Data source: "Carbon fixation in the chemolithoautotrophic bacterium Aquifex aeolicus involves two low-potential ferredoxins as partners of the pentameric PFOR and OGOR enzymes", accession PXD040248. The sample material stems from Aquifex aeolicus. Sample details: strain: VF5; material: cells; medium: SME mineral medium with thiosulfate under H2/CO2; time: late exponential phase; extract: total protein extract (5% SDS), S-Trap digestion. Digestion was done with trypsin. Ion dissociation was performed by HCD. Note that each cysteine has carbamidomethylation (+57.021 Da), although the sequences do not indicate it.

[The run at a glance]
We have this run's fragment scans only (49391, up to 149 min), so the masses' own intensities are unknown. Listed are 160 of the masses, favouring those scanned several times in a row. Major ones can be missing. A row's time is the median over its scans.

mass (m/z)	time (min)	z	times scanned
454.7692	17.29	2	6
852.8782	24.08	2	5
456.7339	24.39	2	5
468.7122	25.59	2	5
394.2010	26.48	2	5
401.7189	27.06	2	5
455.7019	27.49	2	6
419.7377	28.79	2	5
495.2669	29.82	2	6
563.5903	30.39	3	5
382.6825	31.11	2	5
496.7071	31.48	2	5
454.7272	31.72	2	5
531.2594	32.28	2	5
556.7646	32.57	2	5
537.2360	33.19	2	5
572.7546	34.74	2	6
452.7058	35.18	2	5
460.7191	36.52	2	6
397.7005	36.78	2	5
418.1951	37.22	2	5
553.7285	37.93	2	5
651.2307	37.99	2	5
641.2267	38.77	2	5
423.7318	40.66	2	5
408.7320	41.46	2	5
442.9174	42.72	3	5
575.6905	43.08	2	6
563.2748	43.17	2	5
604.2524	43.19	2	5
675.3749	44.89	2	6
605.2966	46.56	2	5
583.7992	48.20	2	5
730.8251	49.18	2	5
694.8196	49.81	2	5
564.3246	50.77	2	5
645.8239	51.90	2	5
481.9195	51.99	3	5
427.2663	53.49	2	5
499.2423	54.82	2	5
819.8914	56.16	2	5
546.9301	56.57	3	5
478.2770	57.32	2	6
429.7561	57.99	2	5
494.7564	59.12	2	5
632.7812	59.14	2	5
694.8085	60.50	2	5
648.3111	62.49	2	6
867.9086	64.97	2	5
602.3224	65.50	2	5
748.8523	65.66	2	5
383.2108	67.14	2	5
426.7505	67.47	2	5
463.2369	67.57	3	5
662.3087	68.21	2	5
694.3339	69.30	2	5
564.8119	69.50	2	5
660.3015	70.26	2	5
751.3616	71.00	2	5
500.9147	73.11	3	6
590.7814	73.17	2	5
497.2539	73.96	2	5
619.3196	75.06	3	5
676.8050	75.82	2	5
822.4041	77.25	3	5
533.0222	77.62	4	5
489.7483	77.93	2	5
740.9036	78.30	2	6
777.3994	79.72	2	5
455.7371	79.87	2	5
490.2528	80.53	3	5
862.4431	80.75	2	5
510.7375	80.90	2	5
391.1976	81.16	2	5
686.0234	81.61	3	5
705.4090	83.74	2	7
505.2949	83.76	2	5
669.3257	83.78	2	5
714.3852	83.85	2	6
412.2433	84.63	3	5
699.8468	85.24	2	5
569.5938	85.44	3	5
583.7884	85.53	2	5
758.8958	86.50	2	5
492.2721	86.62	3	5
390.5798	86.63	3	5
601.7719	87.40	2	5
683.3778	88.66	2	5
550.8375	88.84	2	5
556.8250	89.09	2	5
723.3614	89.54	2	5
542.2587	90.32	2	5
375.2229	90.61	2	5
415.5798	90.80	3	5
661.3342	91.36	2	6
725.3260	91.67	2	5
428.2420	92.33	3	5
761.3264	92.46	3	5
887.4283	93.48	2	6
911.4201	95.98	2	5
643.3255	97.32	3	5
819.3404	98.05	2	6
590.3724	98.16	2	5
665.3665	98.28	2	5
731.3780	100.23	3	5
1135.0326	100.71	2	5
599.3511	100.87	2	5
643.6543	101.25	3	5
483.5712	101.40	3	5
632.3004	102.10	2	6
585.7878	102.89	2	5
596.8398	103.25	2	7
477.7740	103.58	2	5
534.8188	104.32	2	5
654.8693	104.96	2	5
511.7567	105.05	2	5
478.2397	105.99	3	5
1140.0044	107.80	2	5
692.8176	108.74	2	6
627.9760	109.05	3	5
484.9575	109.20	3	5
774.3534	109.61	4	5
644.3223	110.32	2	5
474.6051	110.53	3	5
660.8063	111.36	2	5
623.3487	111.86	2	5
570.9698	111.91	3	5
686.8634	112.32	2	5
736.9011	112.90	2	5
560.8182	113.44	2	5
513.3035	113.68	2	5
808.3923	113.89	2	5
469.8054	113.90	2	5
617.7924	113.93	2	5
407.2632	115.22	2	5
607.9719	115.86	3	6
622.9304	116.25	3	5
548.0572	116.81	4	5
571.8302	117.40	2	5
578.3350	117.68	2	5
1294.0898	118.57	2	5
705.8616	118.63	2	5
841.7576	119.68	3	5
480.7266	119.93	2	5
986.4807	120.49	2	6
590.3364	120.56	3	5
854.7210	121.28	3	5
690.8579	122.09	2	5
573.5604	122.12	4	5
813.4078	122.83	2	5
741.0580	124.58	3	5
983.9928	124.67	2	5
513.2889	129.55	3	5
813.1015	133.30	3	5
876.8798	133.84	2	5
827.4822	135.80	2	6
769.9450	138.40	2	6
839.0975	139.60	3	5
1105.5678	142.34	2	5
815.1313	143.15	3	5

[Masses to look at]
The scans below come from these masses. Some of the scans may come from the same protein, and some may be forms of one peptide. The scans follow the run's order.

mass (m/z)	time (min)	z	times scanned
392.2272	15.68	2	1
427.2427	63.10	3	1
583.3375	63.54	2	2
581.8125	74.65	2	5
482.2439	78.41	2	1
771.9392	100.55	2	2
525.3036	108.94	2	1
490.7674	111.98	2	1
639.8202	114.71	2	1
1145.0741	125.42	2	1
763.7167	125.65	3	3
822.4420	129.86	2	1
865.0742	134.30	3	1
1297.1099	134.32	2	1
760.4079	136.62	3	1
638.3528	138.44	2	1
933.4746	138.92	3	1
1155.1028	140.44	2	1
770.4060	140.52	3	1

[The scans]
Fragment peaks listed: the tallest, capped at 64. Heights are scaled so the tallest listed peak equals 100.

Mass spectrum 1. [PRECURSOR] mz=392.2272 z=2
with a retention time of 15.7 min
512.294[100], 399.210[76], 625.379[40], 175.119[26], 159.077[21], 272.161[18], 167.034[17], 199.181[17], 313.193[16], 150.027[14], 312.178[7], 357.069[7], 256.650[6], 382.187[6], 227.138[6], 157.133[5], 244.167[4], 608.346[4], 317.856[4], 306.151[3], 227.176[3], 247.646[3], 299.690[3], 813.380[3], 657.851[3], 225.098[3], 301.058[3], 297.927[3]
Peak identities: y4 512.29; y3 399.21; y5 625.38; y1 175.12; b2 159.08; b3 272.16; int(II-28) 199.18; y5^2+ 313.19; y2 312.18; y4^2+ 256.65; y3-17 382.19; a3 244.17; y5-17 608.35; int(II) 227.18; y4-18^2+ 247.65; int(SH) 225.10
Possible sequences:
  SAIISHR [99%]

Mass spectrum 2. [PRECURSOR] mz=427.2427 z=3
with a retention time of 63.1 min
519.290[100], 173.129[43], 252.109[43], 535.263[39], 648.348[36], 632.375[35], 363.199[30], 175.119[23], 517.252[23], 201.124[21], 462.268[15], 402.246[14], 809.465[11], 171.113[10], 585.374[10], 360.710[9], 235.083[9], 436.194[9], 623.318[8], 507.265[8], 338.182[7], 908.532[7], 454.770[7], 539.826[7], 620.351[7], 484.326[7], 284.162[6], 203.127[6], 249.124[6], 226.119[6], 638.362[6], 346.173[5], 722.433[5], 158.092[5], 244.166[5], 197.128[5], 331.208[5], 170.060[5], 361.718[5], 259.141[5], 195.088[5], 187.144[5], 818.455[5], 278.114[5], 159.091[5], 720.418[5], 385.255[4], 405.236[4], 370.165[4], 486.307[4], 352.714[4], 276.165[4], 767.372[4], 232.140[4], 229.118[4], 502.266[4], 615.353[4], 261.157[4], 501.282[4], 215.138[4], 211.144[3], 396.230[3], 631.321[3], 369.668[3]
Peak identities: y5 519.29; b2 252.11; b5 535.26; b6 648.35; y6 632.38; y3 363.20; y1 175.12; b5-18 517.25; y4 462.27; int(LG) 171.11; b2-17 235.08; b4 436.19; a5 507.27; a6 620.35; int(PSV) 284.16; y3-17 346.17; y1-17 158.09; y2-17 259.14; b8 818.46; y2 276.17; y5-17 502.27; y5-18 501.28; b6-17 631.32
Possible sequences:
  NHPSVILGVSTR [99%]

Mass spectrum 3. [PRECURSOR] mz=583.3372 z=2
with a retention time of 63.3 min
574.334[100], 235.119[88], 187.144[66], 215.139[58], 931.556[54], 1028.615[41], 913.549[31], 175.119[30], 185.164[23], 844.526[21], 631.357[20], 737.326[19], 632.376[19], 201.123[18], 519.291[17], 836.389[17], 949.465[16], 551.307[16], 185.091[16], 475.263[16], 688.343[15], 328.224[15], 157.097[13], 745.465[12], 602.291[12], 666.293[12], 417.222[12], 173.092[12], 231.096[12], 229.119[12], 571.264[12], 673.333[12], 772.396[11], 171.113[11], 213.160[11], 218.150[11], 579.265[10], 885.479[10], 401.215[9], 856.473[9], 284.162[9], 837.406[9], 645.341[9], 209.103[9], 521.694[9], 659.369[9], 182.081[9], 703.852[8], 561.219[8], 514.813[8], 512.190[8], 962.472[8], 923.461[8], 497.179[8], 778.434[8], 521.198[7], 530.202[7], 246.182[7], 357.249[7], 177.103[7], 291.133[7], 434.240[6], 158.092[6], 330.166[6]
Relative to scan 2, this peptide measures about 114.05 Da lighter. Recurring here: that scan's y1, y5 and y6.
Peak identities: precursor-18^2+ 574.33; b2 235.12; y9 931.56; y10 1028.62; y9-18 913.55; y1 175.12; y8 844.53; y6 632.38; y5 519.29; y7 745.47; int(PSV) 284.16; y10^2+ 514.81; y1-17 158.09
Possible sequences:
  HPSVILGVSTR [99%]

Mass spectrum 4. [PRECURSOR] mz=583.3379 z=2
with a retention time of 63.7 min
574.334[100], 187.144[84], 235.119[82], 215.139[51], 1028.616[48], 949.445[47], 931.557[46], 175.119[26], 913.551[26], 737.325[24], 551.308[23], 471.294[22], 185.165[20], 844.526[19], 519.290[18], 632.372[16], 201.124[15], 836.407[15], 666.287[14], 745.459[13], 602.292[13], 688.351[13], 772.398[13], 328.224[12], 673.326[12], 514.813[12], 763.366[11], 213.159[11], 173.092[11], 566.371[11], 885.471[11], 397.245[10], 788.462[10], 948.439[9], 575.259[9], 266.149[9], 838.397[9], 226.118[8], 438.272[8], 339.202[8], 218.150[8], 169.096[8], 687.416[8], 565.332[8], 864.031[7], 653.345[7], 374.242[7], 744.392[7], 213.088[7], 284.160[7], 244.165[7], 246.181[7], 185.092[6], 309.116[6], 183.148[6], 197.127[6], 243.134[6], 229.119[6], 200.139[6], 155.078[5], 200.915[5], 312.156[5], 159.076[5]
Same precursor as scan 3 and at about the same time. Shared peaks include that scan's y1, y5, y6, y7, y8, y9, y10 and y10^2+.
Peak identities: precursor-18^2+ 574.33; b2 235.12; y10 1028.62; y9 931.56; y1 175.12; y9-18 913.55; y8 844.53; y5 519.29; y6 632.37; y7 745.46; y10^2+ 514.81; int(PSVI) 397.25; int(PSV-18) 266.15; int(PSV) 284.16
Possible sequences:
  HPSVILGVSTR [99%]

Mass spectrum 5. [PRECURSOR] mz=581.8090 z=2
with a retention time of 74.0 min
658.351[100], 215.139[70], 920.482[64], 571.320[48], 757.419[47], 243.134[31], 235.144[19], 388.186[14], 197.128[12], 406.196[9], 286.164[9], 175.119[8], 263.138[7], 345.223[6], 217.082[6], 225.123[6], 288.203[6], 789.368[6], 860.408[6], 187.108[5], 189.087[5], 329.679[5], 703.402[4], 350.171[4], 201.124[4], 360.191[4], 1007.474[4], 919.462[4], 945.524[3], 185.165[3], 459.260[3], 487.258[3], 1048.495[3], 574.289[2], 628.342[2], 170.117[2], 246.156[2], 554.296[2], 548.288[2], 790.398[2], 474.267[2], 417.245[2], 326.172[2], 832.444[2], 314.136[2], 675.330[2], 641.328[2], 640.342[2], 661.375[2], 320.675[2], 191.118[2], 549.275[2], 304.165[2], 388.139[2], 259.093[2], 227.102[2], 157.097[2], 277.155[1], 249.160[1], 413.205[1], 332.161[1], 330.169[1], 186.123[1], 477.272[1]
Peak identities: y6 658.35; a2 215.14; y8 920.48; y5 571.32; y7 757.42; b2 243.13; int(YV-28) 235.14; b3-18 388.19; b3 406.20; y5^2+ 286.16; y1 175.12; int(YV) 263.14; y3 345.22; b2-18 225.12; int(VS) 187.11; y6^2+ 329.68; int(YVS) 350.17; b4-18 487.26; b5-18 574.29; y2 246.16; y5-17 554.30; y4 474.27; int(PEV) 326.17; int(SPE) 314.14; y6-17 641.33; y6-18 640.34; y6-18^2+ 320.68; int(PE) 227.10; y5-18^2+ 277.16; int(VSPE) 413.21; int(YVS-18) 332.16
Possible sequences:
  EIYVSPEVAR [99%]

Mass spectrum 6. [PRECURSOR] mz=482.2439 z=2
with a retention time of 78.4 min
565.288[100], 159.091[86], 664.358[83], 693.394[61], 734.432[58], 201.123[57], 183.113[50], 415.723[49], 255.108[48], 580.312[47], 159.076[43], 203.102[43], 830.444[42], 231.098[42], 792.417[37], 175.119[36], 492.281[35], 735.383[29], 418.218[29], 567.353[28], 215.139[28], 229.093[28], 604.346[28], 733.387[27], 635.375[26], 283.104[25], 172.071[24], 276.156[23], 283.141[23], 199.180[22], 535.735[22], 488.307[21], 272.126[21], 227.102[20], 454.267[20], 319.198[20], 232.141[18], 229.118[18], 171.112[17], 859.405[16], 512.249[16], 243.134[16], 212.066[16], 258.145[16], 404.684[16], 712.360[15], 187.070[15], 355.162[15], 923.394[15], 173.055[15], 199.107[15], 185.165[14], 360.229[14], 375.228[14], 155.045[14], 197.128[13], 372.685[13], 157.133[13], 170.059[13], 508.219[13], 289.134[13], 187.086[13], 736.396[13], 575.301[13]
Peak identities: y4 565.29; Imm-W 159.09; y5 664.36; y7 792.42; y1 175.12; y6 735.38; y3 418.22; b3 229.09; b4-17 283.10; b2 172.07; y2 232.14; b3-17 212.07; b2-17 155.05
Possible sequences:
  GNGAVFWGR [99%]

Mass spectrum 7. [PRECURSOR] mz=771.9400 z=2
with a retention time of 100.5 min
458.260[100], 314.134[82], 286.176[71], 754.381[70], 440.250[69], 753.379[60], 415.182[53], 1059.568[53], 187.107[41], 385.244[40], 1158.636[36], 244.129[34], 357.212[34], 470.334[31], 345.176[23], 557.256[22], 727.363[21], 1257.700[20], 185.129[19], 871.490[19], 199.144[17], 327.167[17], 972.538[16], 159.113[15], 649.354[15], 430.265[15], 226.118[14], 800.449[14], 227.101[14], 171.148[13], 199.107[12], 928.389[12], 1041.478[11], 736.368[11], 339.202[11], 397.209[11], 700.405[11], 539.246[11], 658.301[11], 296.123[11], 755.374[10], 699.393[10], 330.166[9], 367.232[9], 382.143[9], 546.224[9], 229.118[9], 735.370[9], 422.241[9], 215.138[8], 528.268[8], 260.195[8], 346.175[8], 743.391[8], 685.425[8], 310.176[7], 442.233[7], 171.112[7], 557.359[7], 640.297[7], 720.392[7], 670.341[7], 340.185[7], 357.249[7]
Peak identities: b3 286.18; y10 1059.57; b2 187.11; b4 385.24; y11 1158.64; y4 470.33; y12 1257.70; y8 871.49; y9 972.54; a2 159.11; y7 800.45; b4-18 367.23; y2 260.20; y6 685.43; y5 557.36; a4 357.25
Possible sequences:
  SVVVVSTADQSPILK [99%]

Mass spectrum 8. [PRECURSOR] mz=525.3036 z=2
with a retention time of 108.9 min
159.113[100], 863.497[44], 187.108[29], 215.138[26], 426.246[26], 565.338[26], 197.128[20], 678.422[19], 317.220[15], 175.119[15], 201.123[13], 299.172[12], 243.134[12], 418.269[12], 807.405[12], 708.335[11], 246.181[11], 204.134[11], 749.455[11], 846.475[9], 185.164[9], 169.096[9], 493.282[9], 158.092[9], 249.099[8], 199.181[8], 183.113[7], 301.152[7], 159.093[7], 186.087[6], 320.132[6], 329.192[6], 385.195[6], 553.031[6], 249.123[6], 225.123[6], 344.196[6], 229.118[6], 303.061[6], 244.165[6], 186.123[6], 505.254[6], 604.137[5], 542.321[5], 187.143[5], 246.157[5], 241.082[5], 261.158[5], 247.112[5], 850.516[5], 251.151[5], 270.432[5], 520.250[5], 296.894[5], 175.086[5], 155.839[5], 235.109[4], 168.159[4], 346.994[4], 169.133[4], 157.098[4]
Peak identities: a2 159.11; y8 863.50; b2 187.11; int(TL) 215.14; y5 565.34; int(TL-18) 197.13; y6 678.42; y3 317.22; int(NAL) 299.17; y4 418.27; y2 204.13; y7 749.46; b8 846.48; b2-18 169.10; int(NA-28) 158.09; b3 301.15; int(NA) 186.09; int(FT) 249.12; y2-18 186.12; int(TL-28) 187.14
Possible sequences:
  SVNALFTLGK [99%]

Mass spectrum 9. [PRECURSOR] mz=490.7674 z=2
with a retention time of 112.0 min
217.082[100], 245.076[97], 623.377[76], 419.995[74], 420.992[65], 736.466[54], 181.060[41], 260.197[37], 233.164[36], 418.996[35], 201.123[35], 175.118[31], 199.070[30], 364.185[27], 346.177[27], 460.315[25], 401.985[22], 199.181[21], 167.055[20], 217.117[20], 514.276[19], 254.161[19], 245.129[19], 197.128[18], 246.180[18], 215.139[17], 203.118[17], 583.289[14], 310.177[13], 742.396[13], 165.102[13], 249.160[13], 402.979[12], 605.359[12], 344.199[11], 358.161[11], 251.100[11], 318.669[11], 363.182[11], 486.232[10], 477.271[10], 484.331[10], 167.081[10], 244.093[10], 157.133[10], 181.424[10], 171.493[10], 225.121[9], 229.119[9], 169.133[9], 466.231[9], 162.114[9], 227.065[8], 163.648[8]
Peak identities: a2 217.08; b2 245.08; y5 623.38; y6 736.47; y2 260.20; int(IYS) 364.19; int(IYS-18) 346.18; y4 460.32; y5-18 605.36; b3 358.16; int(IYSL) 477.27; b2-18 227.07
Possible sequences:
  DEIYSLLK [95%]

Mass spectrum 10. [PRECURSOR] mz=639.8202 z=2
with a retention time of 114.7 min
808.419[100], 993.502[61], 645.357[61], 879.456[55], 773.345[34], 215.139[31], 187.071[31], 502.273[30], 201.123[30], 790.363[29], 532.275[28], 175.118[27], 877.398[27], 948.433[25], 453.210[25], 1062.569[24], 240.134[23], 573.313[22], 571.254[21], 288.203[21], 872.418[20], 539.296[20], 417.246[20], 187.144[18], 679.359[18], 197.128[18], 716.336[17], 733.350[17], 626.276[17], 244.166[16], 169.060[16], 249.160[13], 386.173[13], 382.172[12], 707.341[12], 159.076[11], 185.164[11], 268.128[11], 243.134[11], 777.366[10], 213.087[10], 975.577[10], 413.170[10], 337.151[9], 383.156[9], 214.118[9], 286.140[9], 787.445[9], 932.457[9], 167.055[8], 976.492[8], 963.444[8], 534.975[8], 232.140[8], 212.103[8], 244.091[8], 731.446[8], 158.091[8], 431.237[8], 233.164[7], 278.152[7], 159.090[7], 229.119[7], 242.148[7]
Peak identities: y6 808.42; y8 993.50; y5 645.36; y7 879.46; int(EL-28) 215.14; b2 187.07; int(LD-28) 201.12; y4 532.28; y1 175.12; b5-18 453.21; y2 288.20; y3 417.25; b2-18 169.06; b4-18 382.17; a2 159.08; b3-18 268.13; int(EL) 243.13; b4-17 383.16; int(VN) 214.12; b3 286.14; y1-17 158.09; int(LD) 229.12
Possible sequences:
  EGVNAYLDELR [99%]

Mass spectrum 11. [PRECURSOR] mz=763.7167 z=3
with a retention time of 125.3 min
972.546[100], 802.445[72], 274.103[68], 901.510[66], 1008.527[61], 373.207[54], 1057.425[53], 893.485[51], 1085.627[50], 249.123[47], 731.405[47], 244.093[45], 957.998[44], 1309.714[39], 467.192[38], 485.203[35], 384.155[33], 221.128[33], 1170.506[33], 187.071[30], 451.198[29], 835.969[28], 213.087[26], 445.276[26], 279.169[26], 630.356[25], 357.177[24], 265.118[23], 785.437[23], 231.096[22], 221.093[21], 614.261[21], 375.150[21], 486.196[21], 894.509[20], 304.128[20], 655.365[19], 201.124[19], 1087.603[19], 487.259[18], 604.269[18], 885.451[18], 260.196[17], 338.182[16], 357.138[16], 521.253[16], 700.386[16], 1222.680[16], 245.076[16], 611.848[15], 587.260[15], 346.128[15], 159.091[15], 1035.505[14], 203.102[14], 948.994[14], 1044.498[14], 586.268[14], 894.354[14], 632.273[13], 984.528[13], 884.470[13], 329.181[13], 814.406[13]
Peak identities: y10 972.55; y8 802.45; b3 274.10; y9 901.51; y19^2+ 1008.53; y17^2+ 893.49; y11 1085.63; int(TF) 249.12; y7 731.41; y18^2+ 958.00; y13 1309.71; int(TF-28) 221.13; int(GE) 187.07; y16^2+ 835.97; int(ET-18) 213.09; y4 445.28; y6 630.36; y15^2+ 785.44; int(ET) 231.10; b4 375.15; y13^2+ 655.37; int(IS) 201.12; y2 260.20; int(ISH) 338.18; b4-18 357.14; y12 1222.68; int(ED) 245.08; y12^2+ 611.85; int(ET-28) 203.10; y18-18^2+ 948.99
Possible sequences:
  SGETEDTFISHLAVATNAGQIK [99%]

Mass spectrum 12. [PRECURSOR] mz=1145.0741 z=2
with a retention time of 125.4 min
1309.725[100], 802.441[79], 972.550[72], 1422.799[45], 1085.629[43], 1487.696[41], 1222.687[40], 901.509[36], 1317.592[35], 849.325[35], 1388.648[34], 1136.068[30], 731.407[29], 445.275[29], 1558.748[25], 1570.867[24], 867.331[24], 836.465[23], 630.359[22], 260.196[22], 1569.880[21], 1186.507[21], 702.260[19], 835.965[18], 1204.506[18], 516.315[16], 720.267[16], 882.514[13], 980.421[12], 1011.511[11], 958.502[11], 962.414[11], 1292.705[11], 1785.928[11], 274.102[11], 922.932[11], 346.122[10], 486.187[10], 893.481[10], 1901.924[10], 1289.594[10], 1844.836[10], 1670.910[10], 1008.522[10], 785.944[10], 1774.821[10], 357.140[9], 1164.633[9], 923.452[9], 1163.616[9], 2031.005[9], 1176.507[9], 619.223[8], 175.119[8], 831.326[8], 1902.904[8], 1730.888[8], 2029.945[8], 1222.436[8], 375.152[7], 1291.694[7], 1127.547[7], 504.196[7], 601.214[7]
Same neutral mass as scan 11, at another charge and at about the same time. Recurring here: scan 11's y9, y10, y11, y12, y13, y16^2+, y17^2+ and y19^2+.
Peak identities: y13 1309.73; y8 802.44; y10 972.55; y14 1422.80; y11 1085.63; b14 1487.70; y12 1222.69; y9 901.51; b12 1317.59; b8-18 849.33; b13 1388.65; precursor-18^2+ 1136.07; y7 731.41; y4 445.28; b15 1558.75; b8 867.33; y16^2+ 13C 836.47; y6 630.36; y2 260.20; y15 1569.88; b11-18 1186.51; b7-18 702.26; y16^2+ 835.97; b11 1204.51; y5 516.32; b7 720.27; b9 980.42; b9-18 962.41; y13-17 1292.71; y17 1785.93; b3 274.10; b18^2+ 922.93; int(TED) 346.12; b5-18 486.19; y17^2+ 893.48; b19 1901.92; a12 1289.59; b18 1844.84; y16 1670.91; y19^2+ 1008.52; b4-18 357.14; b6 619.22; b20 2029.95; b4 375.15; y13-18 1291.69; b5 504.20; b6-18 601.21
Possible sequences:
  SGETEDTFISHLAVATNAGQIK [99%]

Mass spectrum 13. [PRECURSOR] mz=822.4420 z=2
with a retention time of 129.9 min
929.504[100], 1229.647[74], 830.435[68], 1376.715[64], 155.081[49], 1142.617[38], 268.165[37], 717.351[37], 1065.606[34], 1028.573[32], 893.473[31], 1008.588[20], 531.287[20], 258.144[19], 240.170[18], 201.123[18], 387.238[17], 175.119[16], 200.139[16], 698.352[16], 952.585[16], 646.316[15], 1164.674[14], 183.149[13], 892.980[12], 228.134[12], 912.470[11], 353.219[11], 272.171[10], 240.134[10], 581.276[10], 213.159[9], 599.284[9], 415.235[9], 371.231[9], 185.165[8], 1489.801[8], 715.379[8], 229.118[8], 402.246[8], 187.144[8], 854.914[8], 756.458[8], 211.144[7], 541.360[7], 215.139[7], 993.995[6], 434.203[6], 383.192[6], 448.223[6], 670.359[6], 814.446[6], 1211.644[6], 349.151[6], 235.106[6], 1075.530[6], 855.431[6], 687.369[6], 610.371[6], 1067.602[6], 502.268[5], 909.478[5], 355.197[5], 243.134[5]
Peak identities: y8 929.50; y11 1229.65; y7 830.44; y12 1376.72; b2 155.08; y10 1142.62; b3 268.17; y6 717.35; y9 1028.57; y4 531.29; a3 240.17; a4 387.24; y1 175.12; int(IN-28) 200.14; b7-17 698.35; y5 646.32; int(PI-28) 183.15; int(IN) 228.13; y8-17 912.47; int(VL) 213.16; b6-17 599.28; b4 415.24; int(VL-28) 185.17; y13 1489.80; b7 715.38; y3 402.25; int(PI) 211.14; int(EI-28) 215.14; b8 814.45; y11-18 1211.64; int(FSN) 349.15; int(FS) 235.11; b5 502.27; int(EI) 243.13
Possible sequences:
  GPIFSNVVLADEINR [99%]

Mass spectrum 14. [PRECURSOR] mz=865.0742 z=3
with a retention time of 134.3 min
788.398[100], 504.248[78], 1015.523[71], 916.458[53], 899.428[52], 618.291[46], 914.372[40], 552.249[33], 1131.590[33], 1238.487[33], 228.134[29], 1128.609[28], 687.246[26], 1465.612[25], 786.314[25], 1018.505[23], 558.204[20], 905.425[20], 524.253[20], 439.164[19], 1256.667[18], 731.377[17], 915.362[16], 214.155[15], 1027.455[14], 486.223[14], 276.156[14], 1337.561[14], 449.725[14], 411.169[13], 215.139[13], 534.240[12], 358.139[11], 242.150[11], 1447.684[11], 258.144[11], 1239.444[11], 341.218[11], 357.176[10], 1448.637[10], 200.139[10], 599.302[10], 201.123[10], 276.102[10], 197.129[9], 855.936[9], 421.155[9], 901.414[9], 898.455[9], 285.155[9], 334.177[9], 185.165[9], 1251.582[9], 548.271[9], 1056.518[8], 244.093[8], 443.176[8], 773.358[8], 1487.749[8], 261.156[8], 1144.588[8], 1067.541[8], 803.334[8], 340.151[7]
Peak identities: y7 788.40; y4 504.25; y9 1015.52; y8 916.46; y8-17 899.43; y5 618.29; b5 552.25; b11 1238.49; int(VQ) 228.13; y10 1128.61; int(PSEEDE) 687.25; b13 1465.61; int(PSEED) 558.20; a5 524.25; int(SMGY) 439.16; y11 1256.67; y6 731.38; int(QI-28) 214.16; y2 276.16; b12 1337.56; y8-18^2+ 449.73; b5-18 534.24; int(QI) 242.15; y2-18 258.14; int(VQI) 341.22; int(EVQ) 357.18; int(VQ-28) 200.14; b2 201.12; int(SMG) 276.10; int(VQG) 285.16; int(PSEE) 443.18
Possible sequences:
  ISMGYPSEEDEVQIVQGINPMEK [99%]
Apparently also in the isolation window: EIDQILIELDGTENK, 2+, precursor 865.45. Ions: y2 261.16; b4 486.22; y5 548.27; b5 599.30; y8 905.43; y9 1018.51; y10 1131.59

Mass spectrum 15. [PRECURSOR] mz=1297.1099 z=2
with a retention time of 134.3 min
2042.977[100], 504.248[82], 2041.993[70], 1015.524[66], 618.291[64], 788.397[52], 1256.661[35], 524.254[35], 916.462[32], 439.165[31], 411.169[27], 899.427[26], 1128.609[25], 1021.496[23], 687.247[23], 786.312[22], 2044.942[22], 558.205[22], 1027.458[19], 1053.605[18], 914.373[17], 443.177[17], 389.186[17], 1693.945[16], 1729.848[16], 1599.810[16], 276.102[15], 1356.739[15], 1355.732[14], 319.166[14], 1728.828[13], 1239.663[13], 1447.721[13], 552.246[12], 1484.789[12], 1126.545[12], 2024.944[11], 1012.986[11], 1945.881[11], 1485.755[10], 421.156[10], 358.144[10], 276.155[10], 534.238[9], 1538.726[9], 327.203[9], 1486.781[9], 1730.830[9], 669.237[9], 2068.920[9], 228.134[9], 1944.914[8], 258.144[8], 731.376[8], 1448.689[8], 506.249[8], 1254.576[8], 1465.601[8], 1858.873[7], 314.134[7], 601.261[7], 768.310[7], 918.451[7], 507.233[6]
The same neutral mass as scan 14, at another charge and at about the same time. Recurring here: scan 14's y4, y5, y6, y7, y8, y9, y10 and y11.
Peak identities: y4 504.25; y18 2041.99; y9 1015.52; y5 618.29; y7 788.40; y11 1256.66; a5 524.25; y8 916.46; int(SMGY) 439.17; y8-17 899.43; y10 1128.61; y18^2+ 1021.50; int(PSEEDE) 687.25; int(PSEED) 558.21; int(PSEE) 443.18; b4 389.19; y14 1599.81; int(SMG) 276.10; y12 13C 1356.74; y12 1355.73; y15 1728.83; y11-17 1239.66; b5 552.25; y13 1484.79; y18-17 2024.94; y18-17^2+ 1012.99; int(PME) 358.14; y2 276.16; b5-18 534.24; int(VQ) 228.13; y17 1944.91; y2-18 258.14; y6 731.38; b13 1465.60; int(PSE) 314.13; y5-17 601.26
Possible sequences:
  ISMGYPSEEDEVQIVQGINPMEK [99%]

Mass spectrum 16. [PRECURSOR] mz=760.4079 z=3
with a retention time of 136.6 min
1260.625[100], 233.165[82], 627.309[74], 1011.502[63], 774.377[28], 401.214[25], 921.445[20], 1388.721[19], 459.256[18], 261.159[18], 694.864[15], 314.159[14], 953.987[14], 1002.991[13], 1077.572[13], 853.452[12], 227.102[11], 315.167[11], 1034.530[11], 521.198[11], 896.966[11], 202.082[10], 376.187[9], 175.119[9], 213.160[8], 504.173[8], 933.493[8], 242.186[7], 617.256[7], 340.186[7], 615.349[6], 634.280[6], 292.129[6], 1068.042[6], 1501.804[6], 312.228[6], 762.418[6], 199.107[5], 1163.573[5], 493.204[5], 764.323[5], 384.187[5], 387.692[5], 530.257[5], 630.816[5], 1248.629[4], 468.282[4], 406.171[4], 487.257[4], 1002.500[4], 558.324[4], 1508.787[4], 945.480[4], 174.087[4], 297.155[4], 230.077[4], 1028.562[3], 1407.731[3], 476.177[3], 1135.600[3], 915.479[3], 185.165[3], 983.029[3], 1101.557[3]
Peak identities: y5 459.26; b3 315.17; b2 202.08; y18^2+ 933.49; y6 558.32; a2 174.09; b3-18 297.16; y10 1028.56; y9 915.48; y19^2+ 983.03
Possible sequences:
  NSLVCLLSGGHLLIEDVPGTGK [90%]
Apparently also in the isolation window: FIDNSGFIKPELFFPEPER, 3+, precursor 761.39. Ions: y1 175.12; b2 261.16; b3 376.19; y3 401.21; y4 530.26; y5 627.31; b6 634.28; y6 774.38; y7 921.45; y8 1034.53; y9 1163.57; b11 1248.63; y10 1260.63; y11 1388.72; y12 1501.80; b13 1508.79

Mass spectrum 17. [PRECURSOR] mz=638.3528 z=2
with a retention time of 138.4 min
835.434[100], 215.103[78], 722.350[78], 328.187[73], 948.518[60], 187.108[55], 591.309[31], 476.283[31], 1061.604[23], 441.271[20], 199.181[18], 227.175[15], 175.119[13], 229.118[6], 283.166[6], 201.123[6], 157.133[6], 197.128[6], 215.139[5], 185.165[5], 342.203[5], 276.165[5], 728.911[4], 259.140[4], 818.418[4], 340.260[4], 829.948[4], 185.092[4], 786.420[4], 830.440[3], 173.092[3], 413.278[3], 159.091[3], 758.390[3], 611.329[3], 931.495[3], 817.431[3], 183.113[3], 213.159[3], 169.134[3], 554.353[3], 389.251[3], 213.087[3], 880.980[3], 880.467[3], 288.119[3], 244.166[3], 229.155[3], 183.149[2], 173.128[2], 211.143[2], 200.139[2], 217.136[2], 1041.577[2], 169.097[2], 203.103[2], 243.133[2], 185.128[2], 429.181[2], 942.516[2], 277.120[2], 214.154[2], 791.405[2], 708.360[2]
Peak identities: y7 835.43; b2 215.10; y6 722.35; b3 328.19; y8 948.52; a2 187.11; y5 591.31; y4 476.28; y9 1061.60; b4 441.27; int(LL-28) 199.18; int(LL) 227.18; y1 175.12; int(SI) 201.12; int(IT-18) 197.13; int(IT) 215.14; int(VL-28) 185.17; y2 276.17; y2-17 259.14; int(LLL) 340.26; a4 413.28; y8-17 931.50; y7-18 817.43; int(SI-18) 183.11; int(VL) 213.16; b5 554.35; y3 389.25; int(SI-28) 173.13
Possible sequences:
  DVLLLMDSITR [99%]

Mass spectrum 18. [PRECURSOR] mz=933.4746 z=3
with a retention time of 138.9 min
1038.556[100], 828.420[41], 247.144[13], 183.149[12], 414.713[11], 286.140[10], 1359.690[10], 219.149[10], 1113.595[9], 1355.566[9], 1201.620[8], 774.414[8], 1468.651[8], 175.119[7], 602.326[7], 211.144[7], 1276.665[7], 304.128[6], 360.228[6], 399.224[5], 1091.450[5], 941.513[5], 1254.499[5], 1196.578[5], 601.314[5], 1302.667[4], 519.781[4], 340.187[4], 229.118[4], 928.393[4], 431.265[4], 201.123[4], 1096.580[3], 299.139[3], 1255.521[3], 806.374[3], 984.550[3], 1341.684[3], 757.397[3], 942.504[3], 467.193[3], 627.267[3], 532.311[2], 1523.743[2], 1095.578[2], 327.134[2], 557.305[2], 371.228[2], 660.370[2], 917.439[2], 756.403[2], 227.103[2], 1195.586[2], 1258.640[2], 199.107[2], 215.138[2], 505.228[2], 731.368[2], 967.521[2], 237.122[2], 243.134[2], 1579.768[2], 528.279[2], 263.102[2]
Peak identities: y9 1038.56; y7 828.42; b2 247.14; int(PI-28) 183.15; y7^2+ 414.71; y12 1359.69; a2 219.15; b10 1113.60; y10 1201.62; b7 774.41; y1 175.12; y5 602.33; int(PI) 211.14; b11 1276.67; b3 360.23; y8 941.51; y10^2+ 601.31; y11 1302.67; y9^2+ 519.78; int(PIE) 340.19; int(LD) 229.12; b4 431.27; int(LD-28) 201.12; b10-18 13C 1096.58; int(YY-28) 299.14; b9 984.55; y12-18 1341.68; b5 532.31; b10-18 1095.58; int(YY) 327.13; b6 660.37; b7-18 756.40; int(PE) 227.10; b11-18 1258.64; int(PE-28) 199.11; int(IE-28) 215.14; y6 731.37; b9-17 967.52; int(IE) 243.13; b14-18 1579.77
Possible sequences:
  FVIATQNPIEYYGTYPLPEAQLDR [99%]

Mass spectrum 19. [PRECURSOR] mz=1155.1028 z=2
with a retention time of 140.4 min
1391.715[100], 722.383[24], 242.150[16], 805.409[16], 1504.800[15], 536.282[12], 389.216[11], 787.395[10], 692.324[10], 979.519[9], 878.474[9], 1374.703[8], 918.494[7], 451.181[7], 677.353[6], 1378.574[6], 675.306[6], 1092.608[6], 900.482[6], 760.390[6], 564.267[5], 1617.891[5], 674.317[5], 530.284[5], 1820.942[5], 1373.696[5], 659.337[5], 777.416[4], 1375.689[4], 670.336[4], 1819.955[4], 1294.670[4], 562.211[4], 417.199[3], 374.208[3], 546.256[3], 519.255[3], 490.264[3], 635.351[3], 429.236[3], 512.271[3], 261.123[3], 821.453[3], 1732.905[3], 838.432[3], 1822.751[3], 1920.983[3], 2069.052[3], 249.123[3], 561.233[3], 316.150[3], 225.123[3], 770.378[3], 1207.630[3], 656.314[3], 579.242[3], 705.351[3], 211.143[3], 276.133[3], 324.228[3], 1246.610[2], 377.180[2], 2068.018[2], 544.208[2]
Peak identities: y13 1391.72; y6 722.38; b2 242.15; b7 805.41; y14 1504.80; y4 536.28; b3 389.22; b7-18 787.40; b6 692.32; y9 979.52; y8 878.47; y13-17 1374.70; b8 918.49; int(FTSD) 451.18; b6-17 675.31; y10 1092.61; b8-18 900.48; y15 1617.89; b6-18 674.32; y13-18 1373.70; a7 777.42; y17 1819.96; y12 1294.67; int(TSDL) 417.20; y4-17 519.26; b4 490.26; y5 635.35; int(SDLL) 429.24; y7 821.45; y16 1732.91; b18 1920.98; int(FT) 249.12; int(SDL) 316.15; b2-17 225.12; y11 1207.63; y6-17 705.35; int(LP) 211.14; int(QF) 276.13; int(LLP) 324.23; int(QFT) 377.18
Possible sequences:
  IQFTSDLLPSDITGVSVFNQK [99%]
Apparently also in the isolation window: YPIISIEDPMSENDWEGWK, 2+, precursor 1155.02. Ions: b2 261.12; b3 374.21; b11 1246.61; y11 1378.57; y15 1822.75

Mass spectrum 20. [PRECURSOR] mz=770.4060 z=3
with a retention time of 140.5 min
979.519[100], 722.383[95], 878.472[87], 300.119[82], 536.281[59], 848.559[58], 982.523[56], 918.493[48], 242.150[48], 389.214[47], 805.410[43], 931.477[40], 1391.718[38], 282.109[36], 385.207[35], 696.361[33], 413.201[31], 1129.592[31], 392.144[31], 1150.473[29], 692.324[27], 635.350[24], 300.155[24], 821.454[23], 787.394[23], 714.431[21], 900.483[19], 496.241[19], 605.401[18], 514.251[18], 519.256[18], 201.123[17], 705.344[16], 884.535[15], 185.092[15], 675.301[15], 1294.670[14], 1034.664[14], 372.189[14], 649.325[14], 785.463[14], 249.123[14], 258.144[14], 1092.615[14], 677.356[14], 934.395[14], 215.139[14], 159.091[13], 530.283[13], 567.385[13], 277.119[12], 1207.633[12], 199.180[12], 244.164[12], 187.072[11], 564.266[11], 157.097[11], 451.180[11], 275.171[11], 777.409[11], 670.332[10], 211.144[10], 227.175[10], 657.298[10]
The same neutral mass as scan 19, in a different charge state and at about the same time. Shared peaks include scan 19's y6, y7, y8, y9, y10, y11, y12 and y13.
Peak identities: y9 979.52; y6 722.38; y8 878.47; int(PSD) 300.12; y4 536.28; b8 918.49; b2 242.15; b3 389.21; b7 805.41; y13 1391.72; int(PSD-18) 282.11; y13^2+ 696.36; int(LPSD) 413.20; b6 692.32; y5 635.35; y7 821.45; b7-18 787.39; b8-18 900.48; int(PSDIT) 514.25; y4-17 519.26; int(PS) 185.09; b6-17 675.30; y12 1294.67; b3-17 372.19; int(FT) 249.12; y2-17 258.14; y10 1092.62; int(IT) 215.14; y11 1207.63; int(LL-28) 199.18; int(GV) 157.10; int(FTSD) 451.18; y2 275.17; a7 777.41; int(LP) 211.14; int(LL) 227.18
Possible sequences:
  IQFTSDLLPSDITGVSVFNQK [99%]

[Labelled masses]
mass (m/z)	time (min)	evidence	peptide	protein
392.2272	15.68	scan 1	SAIISHR	eno
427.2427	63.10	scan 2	NHPSVILGVSTR	AAA+ ATPase domain-containing protein (O66604)
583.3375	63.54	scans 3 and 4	HPSVILGVSTR	AAA+ ATPase domain-containing protein (O66604)
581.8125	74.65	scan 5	EIYVSPEVAR	AAA+ ATPase domain-containing protein (O66604)
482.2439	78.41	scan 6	GNGAVFWGR	eno
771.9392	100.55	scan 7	SVVVVSTADQSPILK	fliI
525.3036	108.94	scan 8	SVNALFTLGK	fliI
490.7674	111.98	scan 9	DEIYSLLK	fliI
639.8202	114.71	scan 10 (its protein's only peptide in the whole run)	EGVNAYLDELR	mutS (rests on one peptide)
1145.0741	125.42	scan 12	SGETEDTFISHLAVATNAGQIK	eno
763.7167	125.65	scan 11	SGETEDTFISHLAVATNAGQIK	eno
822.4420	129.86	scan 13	GPIFSNVVLADEINR	AAA+ ATPase domain-containing protein (O66604)
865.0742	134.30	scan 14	ISMGYPSEEDEVQIVQGINPMEK	AAA+ ATPase domain-containing protein (O66604)
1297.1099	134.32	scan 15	ISMGYPSEEDEVQIVQGINPMEK	AAA+ ATPase domain-containing protein (O66604)
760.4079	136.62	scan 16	NSLVCLLSGGHLLIEDVPGTGK	AAA+ ATPase domain-containing protein (O66604)
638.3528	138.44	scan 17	DVLLLMDSITR	fliI
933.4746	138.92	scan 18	FVIATQNPIEYYGTYPLPEAQLDR	AAA+ ATPase domain-containing protein (O66604)
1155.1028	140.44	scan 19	IQFTSDLLPSDITGVSVFNQK	AAA+ ATPase domain-containing protein (O66604)
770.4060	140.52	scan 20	IQFTSDLLPSDITGVSVFNQK	AAA+ ATPase domain-containing protein (O66604)

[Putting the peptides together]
- Scans 1, 6, 11 and 12: 3 peptides of Enolase (eno, O66778). These scans cover residues 358-386 and 410-418 of its 426 residues.
- Scans 2, 3, 4, 5, 13, 14, 15, 16, 18, 19 and 20: 8 peptides of AAA+ ATPase domain-containing protein (aq_240, O66604). These scans cover residues 23-44, 62-82, 91-105, 137-160, 165-187, 209-218 and 229-240 of its 300 residues.
- Scans 7, 8, 9 and 17: 4 peptides of Flagellum-specific ATP synthase (fliI, O67531). These scans cover residues 152-161, 219-233, 253-263 and 436-443 of its 443 residues.